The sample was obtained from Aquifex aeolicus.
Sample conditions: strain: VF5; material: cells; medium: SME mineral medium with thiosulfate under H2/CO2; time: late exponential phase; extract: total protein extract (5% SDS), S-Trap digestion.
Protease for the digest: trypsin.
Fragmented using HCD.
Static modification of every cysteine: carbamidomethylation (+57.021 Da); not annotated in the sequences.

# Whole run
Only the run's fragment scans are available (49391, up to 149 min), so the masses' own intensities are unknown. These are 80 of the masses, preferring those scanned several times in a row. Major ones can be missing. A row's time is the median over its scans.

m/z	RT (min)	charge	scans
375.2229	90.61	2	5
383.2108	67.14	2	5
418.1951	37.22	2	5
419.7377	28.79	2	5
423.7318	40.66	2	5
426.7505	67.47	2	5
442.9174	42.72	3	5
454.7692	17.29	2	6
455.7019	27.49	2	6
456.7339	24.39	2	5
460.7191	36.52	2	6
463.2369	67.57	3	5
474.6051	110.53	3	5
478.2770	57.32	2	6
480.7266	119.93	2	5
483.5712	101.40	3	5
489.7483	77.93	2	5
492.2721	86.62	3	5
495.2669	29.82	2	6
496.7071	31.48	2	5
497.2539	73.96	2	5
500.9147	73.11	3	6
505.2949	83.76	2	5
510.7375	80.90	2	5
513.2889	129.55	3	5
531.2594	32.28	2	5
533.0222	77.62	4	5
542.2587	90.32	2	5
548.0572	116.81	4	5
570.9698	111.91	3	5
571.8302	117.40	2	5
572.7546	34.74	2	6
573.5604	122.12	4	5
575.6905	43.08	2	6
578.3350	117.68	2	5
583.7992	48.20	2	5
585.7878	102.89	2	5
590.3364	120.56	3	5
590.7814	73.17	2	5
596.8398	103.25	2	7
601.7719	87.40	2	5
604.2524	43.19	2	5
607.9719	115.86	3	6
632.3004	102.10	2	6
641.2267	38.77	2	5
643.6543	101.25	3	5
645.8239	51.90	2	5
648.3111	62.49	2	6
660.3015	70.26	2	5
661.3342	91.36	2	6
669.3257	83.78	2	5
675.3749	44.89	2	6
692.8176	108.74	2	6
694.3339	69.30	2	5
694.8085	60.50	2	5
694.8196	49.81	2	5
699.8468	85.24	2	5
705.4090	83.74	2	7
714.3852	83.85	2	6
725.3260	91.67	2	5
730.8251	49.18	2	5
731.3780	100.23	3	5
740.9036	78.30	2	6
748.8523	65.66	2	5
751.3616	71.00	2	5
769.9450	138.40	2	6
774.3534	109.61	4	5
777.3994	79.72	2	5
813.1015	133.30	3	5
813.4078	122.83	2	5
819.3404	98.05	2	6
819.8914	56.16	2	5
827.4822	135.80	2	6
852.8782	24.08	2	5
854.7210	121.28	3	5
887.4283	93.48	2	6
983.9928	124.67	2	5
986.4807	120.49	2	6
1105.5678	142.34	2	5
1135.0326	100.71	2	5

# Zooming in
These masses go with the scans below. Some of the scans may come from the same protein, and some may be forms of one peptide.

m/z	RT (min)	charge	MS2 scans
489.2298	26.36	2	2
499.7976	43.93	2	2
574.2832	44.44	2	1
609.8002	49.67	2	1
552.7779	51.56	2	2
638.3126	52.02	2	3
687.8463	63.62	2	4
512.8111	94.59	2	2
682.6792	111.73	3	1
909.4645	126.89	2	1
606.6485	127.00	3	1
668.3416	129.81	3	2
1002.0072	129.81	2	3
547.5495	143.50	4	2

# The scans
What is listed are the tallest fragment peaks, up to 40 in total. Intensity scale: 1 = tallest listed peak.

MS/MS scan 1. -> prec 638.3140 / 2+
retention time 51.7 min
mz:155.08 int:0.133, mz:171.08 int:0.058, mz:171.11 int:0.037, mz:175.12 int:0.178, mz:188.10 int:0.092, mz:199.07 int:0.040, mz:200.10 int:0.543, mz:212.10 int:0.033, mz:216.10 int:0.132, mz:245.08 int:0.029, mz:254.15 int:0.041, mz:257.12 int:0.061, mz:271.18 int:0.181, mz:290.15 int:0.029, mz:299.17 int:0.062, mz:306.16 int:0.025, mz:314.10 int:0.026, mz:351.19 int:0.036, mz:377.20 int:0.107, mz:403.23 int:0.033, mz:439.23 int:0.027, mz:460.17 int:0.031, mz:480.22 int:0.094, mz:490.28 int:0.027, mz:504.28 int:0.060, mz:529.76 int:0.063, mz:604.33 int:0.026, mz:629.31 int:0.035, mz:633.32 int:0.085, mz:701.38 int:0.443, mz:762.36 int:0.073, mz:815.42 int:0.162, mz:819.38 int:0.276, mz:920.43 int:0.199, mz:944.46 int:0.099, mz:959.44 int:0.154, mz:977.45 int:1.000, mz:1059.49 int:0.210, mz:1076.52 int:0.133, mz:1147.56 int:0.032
Peak identities: 175.12 y1, 290.15 y2, 403.23 y3, 504.28 y4, 633.32 y5, 762.36 y6, 819.38 y7, 920.43 y8, 977.45 y9, 1076.52 y10, 1147.56 y11, 200.10 b3, 299.17 b4, 959.44 y9-H2O, 480.22 y9-H2O 2+, 1059.49 y10-NH3, 529.76 y10-H2O 2+, 439.23 b6-H2O, 271.18 a4, 629.31 p-H2O 2+, 171.11 AV internal, 216.10 GTG internal
Proposed sequence: GAAVGTGEETLDR
ID confidence: high
From: Inosine-5'-monophosphate dehydrogenase (guaB, O67820)

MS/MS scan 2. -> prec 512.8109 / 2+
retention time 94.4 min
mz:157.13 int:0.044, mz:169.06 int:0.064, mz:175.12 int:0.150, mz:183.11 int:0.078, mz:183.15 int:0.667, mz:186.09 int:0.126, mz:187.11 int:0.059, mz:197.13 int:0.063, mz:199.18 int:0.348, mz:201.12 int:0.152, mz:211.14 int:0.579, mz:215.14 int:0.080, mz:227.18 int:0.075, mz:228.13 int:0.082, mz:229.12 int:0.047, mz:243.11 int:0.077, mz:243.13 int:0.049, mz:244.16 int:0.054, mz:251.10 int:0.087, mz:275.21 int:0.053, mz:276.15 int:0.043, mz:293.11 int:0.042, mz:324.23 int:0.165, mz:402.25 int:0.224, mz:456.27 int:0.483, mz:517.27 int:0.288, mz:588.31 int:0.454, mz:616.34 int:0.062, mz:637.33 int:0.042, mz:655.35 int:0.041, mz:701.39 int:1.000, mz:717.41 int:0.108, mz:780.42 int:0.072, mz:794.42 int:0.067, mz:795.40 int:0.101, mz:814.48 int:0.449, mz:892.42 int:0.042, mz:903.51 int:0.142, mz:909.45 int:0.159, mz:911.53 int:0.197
Peak identities: 175.12 y1, 402.25 y4, 517.27 y5, 588.31 y6, 701.39 y7, 814.48 y8, 911.53 y9, 456.27 y9 2+, 211.14 b2, 324.23 b3, 183.15 a2, 199.18 II-CO internal, 227.18 II internal, 228.13 GGI internal
Proposed sequence: IPIIADGGIR
ID confidence: high
From: Inosine-5'-monophosphate dehydrogenase (guaB, O67820)

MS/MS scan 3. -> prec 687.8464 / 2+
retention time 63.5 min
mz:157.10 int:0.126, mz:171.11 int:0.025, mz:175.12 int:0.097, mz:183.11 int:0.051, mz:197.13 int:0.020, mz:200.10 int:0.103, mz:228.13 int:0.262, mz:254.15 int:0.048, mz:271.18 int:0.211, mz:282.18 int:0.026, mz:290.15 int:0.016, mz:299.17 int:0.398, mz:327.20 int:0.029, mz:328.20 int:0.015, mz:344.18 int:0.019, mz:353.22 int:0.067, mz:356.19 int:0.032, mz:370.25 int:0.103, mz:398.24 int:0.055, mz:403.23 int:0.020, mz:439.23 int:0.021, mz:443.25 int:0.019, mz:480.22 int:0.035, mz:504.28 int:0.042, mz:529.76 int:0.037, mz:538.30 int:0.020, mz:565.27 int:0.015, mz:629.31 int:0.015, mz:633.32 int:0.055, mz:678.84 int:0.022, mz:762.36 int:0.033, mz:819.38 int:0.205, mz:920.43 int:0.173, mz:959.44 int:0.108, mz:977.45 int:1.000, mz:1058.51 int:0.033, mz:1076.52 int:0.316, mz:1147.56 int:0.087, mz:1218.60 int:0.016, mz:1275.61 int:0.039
Against scan 1, the neutral mass is about 99.06 Da heavier. The peaks in common include scan 1's y4, y5, y6, y7, y8, y9, y10 and y11. Shifted by that mass: scan 1's b3 to 299.17 (b4 here), b4 to 398.24 (b5 here).
Peak identities: 175.12 y1, 290.15 y2, 403.23 y3, 504.28 y4, 633.32 y5, 762.36 y6, 819.38 y7, 920.43 y8, 977.45 y9, 1076.52 y10, 1147.56 y11, 1218.60 y12, 1275.61 y13, 157.10 b2, 228.13 b3, 299.17 b4, 398.24 b5, 959.44 y9-H2O, 480.22 y9-H2O 2+, 1058.51 y10-H2O, 529.76 y10-H2O 2+, 565.27 y11-H2O 2+, 629.31 y13-H2O 2+, 538.30 b7-H2O, 271.18 a4, 370.25 a5, 678.84 p-H2O 2+, 171.11 AV internal, 200.10 GAA internal, 344.18 ETL internal
Proposed sequence: VGAAVGTGEETLDR
ID confidence: high
From: Inosine-5'-monophosphate dehydrogenase (guaB, O67820)

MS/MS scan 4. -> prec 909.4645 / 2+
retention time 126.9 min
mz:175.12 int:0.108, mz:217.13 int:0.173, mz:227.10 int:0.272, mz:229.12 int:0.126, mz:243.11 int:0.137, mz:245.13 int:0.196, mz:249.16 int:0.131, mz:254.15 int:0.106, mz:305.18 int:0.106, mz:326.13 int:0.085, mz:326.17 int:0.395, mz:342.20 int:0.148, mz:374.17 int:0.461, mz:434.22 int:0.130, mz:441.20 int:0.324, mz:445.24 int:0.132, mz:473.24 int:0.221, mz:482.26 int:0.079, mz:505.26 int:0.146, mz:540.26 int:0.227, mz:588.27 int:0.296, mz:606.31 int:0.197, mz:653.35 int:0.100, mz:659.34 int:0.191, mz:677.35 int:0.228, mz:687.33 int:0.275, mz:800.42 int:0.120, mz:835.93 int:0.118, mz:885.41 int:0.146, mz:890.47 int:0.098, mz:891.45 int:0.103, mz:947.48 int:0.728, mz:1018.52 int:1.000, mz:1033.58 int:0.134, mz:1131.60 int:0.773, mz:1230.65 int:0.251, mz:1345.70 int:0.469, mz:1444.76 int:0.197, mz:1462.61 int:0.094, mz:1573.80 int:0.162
Peak identities: 305.18 y3, 434.22 y4, 505.26 y5, 606.31 y6, 677.35 y7, 890.47 y9, 947.48 y10, 1018.52 y11, 1131.60 y12, 1345.70 y14, 1444.76 y15, 1573.80 y16, 835.93 y17 2+, 245.13 b2, 374.17 b3, 473.24 b4, 588.27 b5, 687.33 b6, 800.42 b7, 659.34 y7-H2O, 217.13 a2, 445.24 a4, 227.10 PE internal, 229.12 EV internal, 243.11 AGN internal, 326.17 PEV internal, 441.20 PEVD internal, 540.26 PEVDV internal, 653.35 PEVDVI internal
Proposed sequence: FPEVDVIAGNVATAEGTK
ID confidence: high
From: Inosine-5'-monophosphate dehydrogenase (guaB, O67820)

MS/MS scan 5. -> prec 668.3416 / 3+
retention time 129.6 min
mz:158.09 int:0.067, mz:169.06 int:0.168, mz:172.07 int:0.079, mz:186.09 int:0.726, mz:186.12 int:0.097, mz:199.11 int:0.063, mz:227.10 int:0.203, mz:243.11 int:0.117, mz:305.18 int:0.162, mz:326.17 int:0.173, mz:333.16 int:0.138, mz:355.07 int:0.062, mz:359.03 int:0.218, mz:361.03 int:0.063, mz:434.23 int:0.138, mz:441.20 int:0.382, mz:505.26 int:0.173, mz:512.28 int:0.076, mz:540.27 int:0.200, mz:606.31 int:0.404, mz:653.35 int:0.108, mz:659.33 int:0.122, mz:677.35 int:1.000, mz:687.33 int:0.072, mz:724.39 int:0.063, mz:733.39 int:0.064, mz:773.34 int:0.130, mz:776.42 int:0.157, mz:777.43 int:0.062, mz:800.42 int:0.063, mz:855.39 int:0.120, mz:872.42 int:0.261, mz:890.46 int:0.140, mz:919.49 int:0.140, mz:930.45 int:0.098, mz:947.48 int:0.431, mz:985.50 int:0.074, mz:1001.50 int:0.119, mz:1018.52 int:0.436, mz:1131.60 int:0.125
Compared with scan 4, the neutral mass is about 185.09 Da heavier. Shared peaks include scan 4's y4, y5, y6, y7, y9, y10, y11 and y12. Shifted by that mass: that scan's b5 to 773.34 (b7 here), b6 to 872.42 (b8 here), b7 to 985.50 (b9 here).
Peak identities: 305.18 y3, 434.23 y4, 505.26 y5, 606.31 y6, 677.35 y7, 776.42 y8, 890.46 y9, 947.48 y10, 1018.52 y11, 1131.60 y12, 186.09 b2, 333.16 b3, 773.34 b7, 872.42 b8, 985.50 b9, 659.33 y7-H2O, 930.45 y10-NH3, 1001.50 y11-NH3, 169.06 b2-NH3, 855.39 b8-NH3, 158.09 a2, 172.07 GN internal, 199.11 PE-CO internal, 227.10 PE internal, 243.11 AGN internal, 326.17 PEV internal, 441.20 PEVD internal, 540.27 PEVDV internal, 653.35 PEVDVI internal
Proposed sequence: ANFPEVDVIAGNVATAEGTK
ID confidence: high
From: Inosine-5'-monophosphate dehydrogenase (guaB, O67820)

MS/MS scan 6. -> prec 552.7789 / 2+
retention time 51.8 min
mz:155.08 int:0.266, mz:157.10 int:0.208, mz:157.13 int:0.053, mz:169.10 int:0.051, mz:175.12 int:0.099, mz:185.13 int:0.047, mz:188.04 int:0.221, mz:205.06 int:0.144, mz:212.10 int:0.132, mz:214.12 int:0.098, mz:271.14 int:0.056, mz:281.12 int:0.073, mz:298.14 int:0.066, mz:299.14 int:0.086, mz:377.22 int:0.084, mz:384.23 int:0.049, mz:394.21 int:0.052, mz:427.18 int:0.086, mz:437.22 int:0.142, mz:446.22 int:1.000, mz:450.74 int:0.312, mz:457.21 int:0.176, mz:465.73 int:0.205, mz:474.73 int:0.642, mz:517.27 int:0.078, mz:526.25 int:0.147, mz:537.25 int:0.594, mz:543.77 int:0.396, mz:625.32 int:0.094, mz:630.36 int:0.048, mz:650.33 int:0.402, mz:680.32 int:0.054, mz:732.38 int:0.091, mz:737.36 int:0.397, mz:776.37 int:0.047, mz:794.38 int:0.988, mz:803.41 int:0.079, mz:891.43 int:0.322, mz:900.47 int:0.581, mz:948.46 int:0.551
Peak identities: 175.12 y1, 377.22 y3, 537.25 y4, 650.33 y5, 737.36 y6, 794.38 y7, 891.43 y8, 446.22 y8 2+, 948.46 y9, 474.73 y9 2+, 157.10 b2, 214.12 b3, 776.37 y7-H2O, 465.73 y9-H2O 2+, 437.22 b6-H2O, 543.77 p-H2O 2+, 155.08 GP internal, 212.10 GPG internal, 299.14 GPGS internal
Proposed sequence: GVGPGSICTTR
ID confidence: high
From: Inosine-5'-monophosphate dehydrogenase (guaB, O67820)

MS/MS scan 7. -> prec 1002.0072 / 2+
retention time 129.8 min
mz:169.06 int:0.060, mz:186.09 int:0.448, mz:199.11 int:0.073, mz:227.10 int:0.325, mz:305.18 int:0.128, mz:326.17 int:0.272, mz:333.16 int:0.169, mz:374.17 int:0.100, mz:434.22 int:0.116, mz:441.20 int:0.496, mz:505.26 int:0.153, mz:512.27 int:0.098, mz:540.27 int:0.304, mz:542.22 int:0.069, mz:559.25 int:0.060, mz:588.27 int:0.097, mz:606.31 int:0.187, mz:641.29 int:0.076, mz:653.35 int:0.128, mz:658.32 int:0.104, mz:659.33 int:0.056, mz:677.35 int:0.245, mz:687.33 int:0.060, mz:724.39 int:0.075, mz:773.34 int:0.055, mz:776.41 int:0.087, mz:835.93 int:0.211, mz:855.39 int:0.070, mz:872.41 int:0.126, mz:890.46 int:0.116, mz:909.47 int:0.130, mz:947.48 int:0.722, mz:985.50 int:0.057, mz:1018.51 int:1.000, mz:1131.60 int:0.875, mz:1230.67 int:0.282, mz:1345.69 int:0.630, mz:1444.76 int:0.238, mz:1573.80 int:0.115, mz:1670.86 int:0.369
The same neutral mass as scan 5, in a different charge state and at about the same time. The peaks in common include scan 5's y5, y6, y7, y8, y9, y10, y11 and y12.
Peak identities: 305.18 y3, 434.22 y4, 505.26 y5, 606.31 y6, 677.35 y7, 776.41 y8, 890.46 y9, 947.48 y10, 1018.51 y11, 1131.60 y12, 1230.67 y13, 1345.69 y14, 1444.76 y15, 1573.80 y16, 1670.86 y17, 835.93 y17 2+, 909.47 y18 2+, 186.09 b2, 333.16 b3, 559.25 b5, 658.32 b6, 773.34 b7, 872.41 b8, 985.50 b9, 659.33 y7-H2O, 169.06 b2-NH3, 542.22 b5-NH3, 641.29 b6-NH3, 855.39 b8-NH3, 199.11 PE-CO internal, 227.10 PE internal, 326.17 PEV internal, 374.17 FPE internal, 441.20 PEVD internal, 540.27 PEVDV internal, 653.35 PEVDVI internal
Proposed sequence: ANFPEVDVIAGNVATAEGTK
ID confidence: high
From: Inosine-5'-monophosphate dehydrogenase (guaB, O67820)

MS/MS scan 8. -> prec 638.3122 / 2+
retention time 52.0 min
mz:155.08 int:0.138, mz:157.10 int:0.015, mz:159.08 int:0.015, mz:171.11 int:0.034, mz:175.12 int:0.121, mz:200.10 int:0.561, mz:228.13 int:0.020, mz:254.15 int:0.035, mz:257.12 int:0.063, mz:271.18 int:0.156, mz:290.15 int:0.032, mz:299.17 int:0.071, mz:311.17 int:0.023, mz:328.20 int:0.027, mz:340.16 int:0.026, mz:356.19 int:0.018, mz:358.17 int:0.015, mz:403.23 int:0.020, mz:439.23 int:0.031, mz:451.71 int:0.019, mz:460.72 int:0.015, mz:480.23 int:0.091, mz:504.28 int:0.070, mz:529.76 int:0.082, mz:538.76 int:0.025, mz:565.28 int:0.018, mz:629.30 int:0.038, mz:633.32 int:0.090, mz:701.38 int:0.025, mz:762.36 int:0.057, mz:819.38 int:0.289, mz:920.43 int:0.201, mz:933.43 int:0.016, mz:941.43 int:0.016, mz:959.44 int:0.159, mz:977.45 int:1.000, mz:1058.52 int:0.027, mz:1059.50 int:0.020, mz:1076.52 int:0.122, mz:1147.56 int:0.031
The same precursor as scan 1 and at about the same time. The peaks in common include scan 1's y4, y5, y6, y7, y8, y9, y10 and y11.
Peak identities: 175.12 y1, 290.15 y2, 403.23 y3, 504.28 y4, 633.32 y5, 762.36 y6, 819.38 y7, 920.43 y8, 460.72 y8 2+, 977.45 y9, 1076.52 y10, 538.76 y10 2+, 1147.56 y11, 200.10 b3, 299.17 b4, 356.19 b5, 451.71 y8-H2O 2+, 959.44 y9-H2O, 480.23 y9-H2O 2+, 1058.52 y10-H2O, 1059.50 y10-NH3, 529.76 y10-H2O 2+, 565.28 y11-H2O 2+, 439.23 b6-H2O, 271.18 a4, 328.20 a5, 629.30 p-H2O 2+, 157.10 VG internal, 159.08 GT internal, 171.11 AV internal, 228.13 AVG internal
Proposed sequence: GAAVGTGEETLDR
ID confidence: high
From: Inosine-5'-monophosphate dehydrogenase (guaB, O67820)

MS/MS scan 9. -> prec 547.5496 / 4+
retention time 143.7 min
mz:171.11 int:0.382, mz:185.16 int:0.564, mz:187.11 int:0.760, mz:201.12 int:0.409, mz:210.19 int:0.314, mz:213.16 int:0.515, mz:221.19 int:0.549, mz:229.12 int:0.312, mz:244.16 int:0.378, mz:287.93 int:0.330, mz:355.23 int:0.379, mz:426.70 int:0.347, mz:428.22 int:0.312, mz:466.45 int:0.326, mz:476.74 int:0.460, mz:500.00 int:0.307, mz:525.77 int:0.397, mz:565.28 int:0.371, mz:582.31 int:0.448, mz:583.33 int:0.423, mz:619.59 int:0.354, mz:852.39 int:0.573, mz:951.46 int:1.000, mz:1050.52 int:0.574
Peak identities: 428.22 y4, 565.28 y5, 852.39 y8, 426.70 y8 2+, 951.46 y9, 1050.52 y10, 525.77 y10 2+, 582.31 y11 2+, 171.11 b2, 355.23 b4, 583.33 b6, 185.16 LV-CO internal, 201.12 VE-CO internal, 213.16 LV internal, 229.12 VE internal
Proposed sequence: VAALVEAGVDVIVVDTAHGHSK
ID confidence: fairly high
From: Inosine-5'-monophosphate dehydrogenase (guaB, O67820)

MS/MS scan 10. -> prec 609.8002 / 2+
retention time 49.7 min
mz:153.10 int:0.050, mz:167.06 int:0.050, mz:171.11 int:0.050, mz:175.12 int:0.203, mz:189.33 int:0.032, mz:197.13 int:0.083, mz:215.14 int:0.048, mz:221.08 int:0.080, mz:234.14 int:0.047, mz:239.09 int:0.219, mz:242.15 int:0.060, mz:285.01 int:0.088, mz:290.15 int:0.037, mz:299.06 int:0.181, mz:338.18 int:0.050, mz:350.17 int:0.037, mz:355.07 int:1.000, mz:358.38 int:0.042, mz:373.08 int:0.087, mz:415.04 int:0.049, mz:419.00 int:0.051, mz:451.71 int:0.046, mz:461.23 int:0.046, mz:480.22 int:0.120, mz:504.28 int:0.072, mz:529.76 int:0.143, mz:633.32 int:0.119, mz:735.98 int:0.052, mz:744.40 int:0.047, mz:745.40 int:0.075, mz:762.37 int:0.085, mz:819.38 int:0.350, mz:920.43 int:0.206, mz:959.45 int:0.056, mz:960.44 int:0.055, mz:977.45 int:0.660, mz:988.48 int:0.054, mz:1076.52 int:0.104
Against scan 8, the neutral mass is about 57.02 Da lighter. The peaks in common include that scan's y2, y4, y5, y6, y7, y8, y9 and y10. Shifted by that mass: that scan's b4 to 242.15 (b3 here).
Peak identities: 175.12 y1, 290.15 y2, 504.28 y4, 633.32 y5, 762.37 y6, 819.38 y7, 920.43 y8, 977.45 y9, 1076.52 y10, 242.15 b3, 451.71 y8-H2O 2+, 959.45 y9-H2O, 960.44 y9-NH3, 480.22 y9-H2O 2+, 529.76 y10-H2O 2+, 171.11 AV internal, 197.13 TL-H2O internal, 215.14 TL internal
Proposed sequence: AAVGTGEETLDR
ID confidence: high
From: Inosine-5'-monophosphate dehydrogenase (guaB, O67820)

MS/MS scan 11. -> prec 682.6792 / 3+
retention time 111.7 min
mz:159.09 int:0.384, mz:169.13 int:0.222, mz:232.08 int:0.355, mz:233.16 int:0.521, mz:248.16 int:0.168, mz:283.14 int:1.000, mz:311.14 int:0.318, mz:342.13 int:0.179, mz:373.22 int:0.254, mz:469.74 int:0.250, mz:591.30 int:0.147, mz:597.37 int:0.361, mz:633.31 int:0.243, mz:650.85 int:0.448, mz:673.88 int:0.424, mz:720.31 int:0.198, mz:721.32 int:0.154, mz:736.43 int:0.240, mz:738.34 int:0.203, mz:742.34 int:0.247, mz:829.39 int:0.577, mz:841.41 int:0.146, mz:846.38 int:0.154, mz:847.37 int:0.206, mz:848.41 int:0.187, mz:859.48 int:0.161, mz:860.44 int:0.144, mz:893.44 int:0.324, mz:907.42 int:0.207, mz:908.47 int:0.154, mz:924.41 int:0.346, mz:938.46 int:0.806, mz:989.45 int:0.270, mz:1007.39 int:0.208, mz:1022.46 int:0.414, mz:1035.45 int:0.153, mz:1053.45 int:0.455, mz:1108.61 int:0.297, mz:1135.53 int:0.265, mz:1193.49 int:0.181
Peak identities: 248.16 y2, 742.34 y6, 841.41 y7, 938.46 y8, 469.74 y8 2+, 829.39 y14 2+, 893.44 b7, 233.16 a2, 342.13 PED internal
Proposed sequence: FIKPEDYSKPVSEFMTK
ID confidence: fairly high
From: Inosine-5'-monophosphate dehydrogenase (guaB, O67820)

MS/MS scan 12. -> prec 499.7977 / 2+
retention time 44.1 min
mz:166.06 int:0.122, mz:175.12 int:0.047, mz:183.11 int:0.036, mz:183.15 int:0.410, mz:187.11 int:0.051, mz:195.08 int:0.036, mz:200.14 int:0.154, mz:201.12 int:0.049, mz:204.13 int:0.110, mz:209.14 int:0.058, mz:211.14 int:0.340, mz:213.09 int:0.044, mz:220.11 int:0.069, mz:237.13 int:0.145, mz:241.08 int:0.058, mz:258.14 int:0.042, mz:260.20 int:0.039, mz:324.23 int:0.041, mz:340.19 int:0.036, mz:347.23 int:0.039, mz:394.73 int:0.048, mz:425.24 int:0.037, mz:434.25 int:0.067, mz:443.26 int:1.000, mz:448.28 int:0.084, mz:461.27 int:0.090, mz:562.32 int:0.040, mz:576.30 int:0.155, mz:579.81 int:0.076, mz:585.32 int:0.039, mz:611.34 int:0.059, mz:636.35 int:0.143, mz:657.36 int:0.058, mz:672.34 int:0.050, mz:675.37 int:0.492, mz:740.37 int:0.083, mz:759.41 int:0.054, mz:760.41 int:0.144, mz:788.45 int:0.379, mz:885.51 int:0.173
Peak identities: 204.13 y2, 461.27 y4, 576.30 y5, 675.37 y6, 788.45 y7, 394.73 y7 2+, 885.51 y8, 443.26 y8 2+, 211.14 b2, 324.23 b3, 187.11 y2-NH3, 657.36 y6-H2O, 434.25 y8-H2O 2+, 183.15 a2, 258.14 KE internal, 425.24 PIVD internal
Proposed sequence: LPIVDKEGK
ID confidence: high
From: Inosine-5'-monophosphate dehydrogenase (guaB, O67820)

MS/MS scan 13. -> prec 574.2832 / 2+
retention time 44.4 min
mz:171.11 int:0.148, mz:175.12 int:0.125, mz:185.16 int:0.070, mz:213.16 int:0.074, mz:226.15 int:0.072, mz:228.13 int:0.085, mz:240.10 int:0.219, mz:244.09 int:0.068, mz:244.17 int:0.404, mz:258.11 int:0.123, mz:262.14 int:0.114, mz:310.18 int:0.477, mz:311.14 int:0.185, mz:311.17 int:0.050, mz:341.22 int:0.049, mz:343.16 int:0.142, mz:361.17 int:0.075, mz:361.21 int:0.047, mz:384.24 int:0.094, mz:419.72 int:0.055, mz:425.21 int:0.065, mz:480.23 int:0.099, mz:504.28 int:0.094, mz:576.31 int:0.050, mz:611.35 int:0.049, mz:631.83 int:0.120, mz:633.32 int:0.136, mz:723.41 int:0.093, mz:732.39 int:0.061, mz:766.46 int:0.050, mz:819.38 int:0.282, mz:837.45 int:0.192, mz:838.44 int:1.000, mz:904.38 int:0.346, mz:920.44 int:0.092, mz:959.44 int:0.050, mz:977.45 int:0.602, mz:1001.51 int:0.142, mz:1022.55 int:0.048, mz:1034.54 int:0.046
Relative to scan 10, this peptide measures about 71.03 Da lighter. Recurring here: that scan's y1, y4, y5, y7, y8 and y9. Moved by the same mass: that scan's b3 to 171.11 (b2 here).
Peak identities: 175.12 y1, 504.28 y4, 633.32 y5, 819.38 y7, 920.44 y8, 977.45 y9, 171.11 b2, 228.13 b3, 959.44 y9-H2O, 480.23 y9-H2O 2+, 311.17 b4-H2O
Proposed sequence: AVGTGEETLDR
ID confidence: high
From: Inosine-5'-monophosphate dehydrogenase (guaB, O67820)

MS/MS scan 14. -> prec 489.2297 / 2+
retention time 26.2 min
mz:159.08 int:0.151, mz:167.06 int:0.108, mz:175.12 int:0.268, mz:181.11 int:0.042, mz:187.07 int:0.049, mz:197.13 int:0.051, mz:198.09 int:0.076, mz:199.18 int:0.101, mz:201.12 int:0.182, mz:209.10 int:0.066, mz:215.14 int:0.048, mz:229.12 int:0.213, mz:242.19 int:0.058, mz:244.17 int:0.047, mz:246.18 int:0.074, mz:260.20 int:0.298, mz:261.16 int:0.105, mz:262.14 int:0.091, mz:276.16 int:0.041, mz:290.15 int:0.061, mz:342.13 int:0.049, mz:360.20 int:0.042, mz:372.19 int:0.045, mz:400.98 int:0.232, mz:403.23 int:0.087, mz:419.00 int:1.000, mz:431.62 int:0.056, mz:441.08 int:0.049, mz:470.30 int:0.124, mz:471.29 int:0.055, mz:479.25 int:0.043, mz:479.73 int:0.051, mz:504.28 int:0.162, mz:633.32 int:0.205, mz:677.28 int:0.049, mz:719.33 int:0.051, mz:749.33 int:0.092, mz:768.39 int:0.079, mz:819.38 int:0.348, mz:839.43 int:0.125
Compared with scan 13, the neutral mass is about 170.11 Da lighter. Shared peaks include scan 13's y1, y4, y5 and y7.
Peak identities: 175.12 y1, 290.15 y2, 403.23 y3, 504.28 y4, 633.32 y5, 819.38 y7, 159.08 b2, 198.09 b3-H2O
Proposed sequence: GTGEETLDR
ID confidence: high
From: Inosine-5'-monophosphate dehydrogenase (guaB, O67820)

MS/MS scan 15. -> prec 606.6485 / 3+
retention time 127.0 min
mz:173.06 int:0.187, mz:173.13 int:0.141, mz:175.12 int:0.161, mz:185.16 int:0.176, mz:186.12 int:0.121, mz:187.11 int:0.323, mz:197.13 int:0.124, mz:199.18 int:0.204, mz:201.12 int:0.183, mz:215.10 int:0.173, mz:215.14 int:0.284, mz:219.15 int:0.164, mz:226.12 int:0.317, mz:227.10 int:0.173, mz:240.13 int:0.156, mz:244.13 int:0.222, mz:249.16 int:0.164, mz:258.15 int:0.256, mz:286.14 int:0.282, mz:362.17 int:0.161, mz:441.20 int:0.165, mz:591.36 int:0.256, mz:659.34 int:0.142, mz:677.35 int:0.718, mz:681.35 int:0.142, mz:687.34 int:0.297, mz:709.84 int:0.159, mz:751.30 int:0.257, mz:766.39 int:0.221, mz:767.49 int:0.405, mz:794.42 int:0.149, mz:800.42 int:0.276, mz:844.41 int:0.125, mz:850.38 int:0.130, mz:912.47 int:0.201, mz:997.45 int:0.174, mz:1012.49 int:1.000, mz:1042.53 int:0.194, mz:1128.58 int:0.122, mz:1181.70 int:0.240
The same neutral mass as scan 4, in a different charge state and at about the same time. Recurring here: that scan's b6, b7 and y7.
Peak identities: 677.35 y7, 687.34 b6, 800.42 b7, 1042.53 b10, 244.13 y5-H2O 2+, 659.34 y7-H2O
Proposed sequence: FPEVDVIAGNVATAEGTK
ID confidence: low
From: Inosine-5'-monophosphate dehydrogenase (guaB, O67820), if the peptide is right

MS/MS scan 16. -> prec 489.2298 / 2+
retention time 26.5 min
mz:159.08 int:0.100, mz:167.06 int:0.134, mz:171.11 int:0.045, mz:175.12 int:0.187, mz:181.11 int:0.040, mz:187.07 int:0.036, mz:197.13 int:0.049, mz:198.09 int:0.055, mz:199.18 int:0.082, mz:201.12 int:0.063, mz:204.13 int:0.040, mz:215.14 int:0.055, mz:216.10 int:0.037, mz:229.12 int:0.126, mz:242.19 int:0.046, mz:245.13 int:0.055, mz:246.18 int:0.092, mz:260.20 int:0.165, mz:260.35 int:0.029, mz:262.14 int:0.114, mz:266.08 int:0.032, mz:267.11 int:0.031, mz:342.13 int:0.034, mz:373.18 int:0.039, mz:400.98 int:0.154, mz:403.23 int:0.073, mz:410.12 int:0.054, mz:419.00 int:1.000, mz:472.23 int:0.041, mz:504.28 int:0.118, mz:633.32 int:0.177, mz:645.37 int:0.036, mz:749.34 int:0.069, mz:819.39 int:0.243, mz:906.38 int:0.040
Same precursor as scan 14 and at about the same time. Shared peaks include scan 14's b2, y1, y3, y4, y5 and y7.
Peak identities: 175.12 y1, 403.23 y3, 504.28 y4, 633.32 y5, 819.39 y7, 159.08 b2, 216.10 b3, 373.18 y6-NH3 2+, 198.09 b3-H2O
Proposed sequence: GTGEETLDR
ID confidence: high
From: Inosine-5'-monophosphate dehydrogenase (guaB, O67820)

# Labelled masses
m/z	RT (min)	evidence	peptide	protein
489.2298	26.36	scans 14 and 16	GTGEETLDR	guaB
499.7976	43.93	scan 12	LPIVDKEGK	guaB
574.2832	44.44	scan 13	AVGTGEETLDR	guaB
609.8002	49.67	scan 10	AAVGTGEETLDR	guaB
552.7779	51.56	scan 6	GVGPGSICTTR	guaB
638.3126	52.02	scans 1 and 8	GAAVGTGEETLDR	guaB
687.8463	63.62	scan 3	VGAAVGTGEETLDR	guaB
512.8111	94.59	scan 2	IPIIADGGIR	guaB
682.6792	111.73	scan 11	FIKPEDYSKPVSEFMTK	guaB
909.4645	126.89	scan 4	FPEVDVIAGNVATAEGTK	guaB
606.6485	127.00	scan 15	FPEVDVIAGNVATAEGTK (uncertain)	guaB, if the peptide is right
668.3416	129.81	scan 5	ANFPEVDVIAGNVATAEGTK	guaB
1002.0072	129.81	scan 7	ANFPEVDVIAGNVATAEGTK	guaB
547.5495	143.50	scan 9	VAALVEAGVDVIVVDTAHGHSK	guaB

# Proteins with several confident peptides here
- Scans 1, 2, 3, 4, 5, 6, 7, 8, 9, 10, 11, 12, 13, 14 and 16: 12 peptides of Inosine-5'-monophosphate dehydrogenase (guaB, O67820). These scans cover residues 144-160, 187-195, 224-259, 270-289, 302-312 and 337-346 of its 490 residues. Scan 15 may belong here too.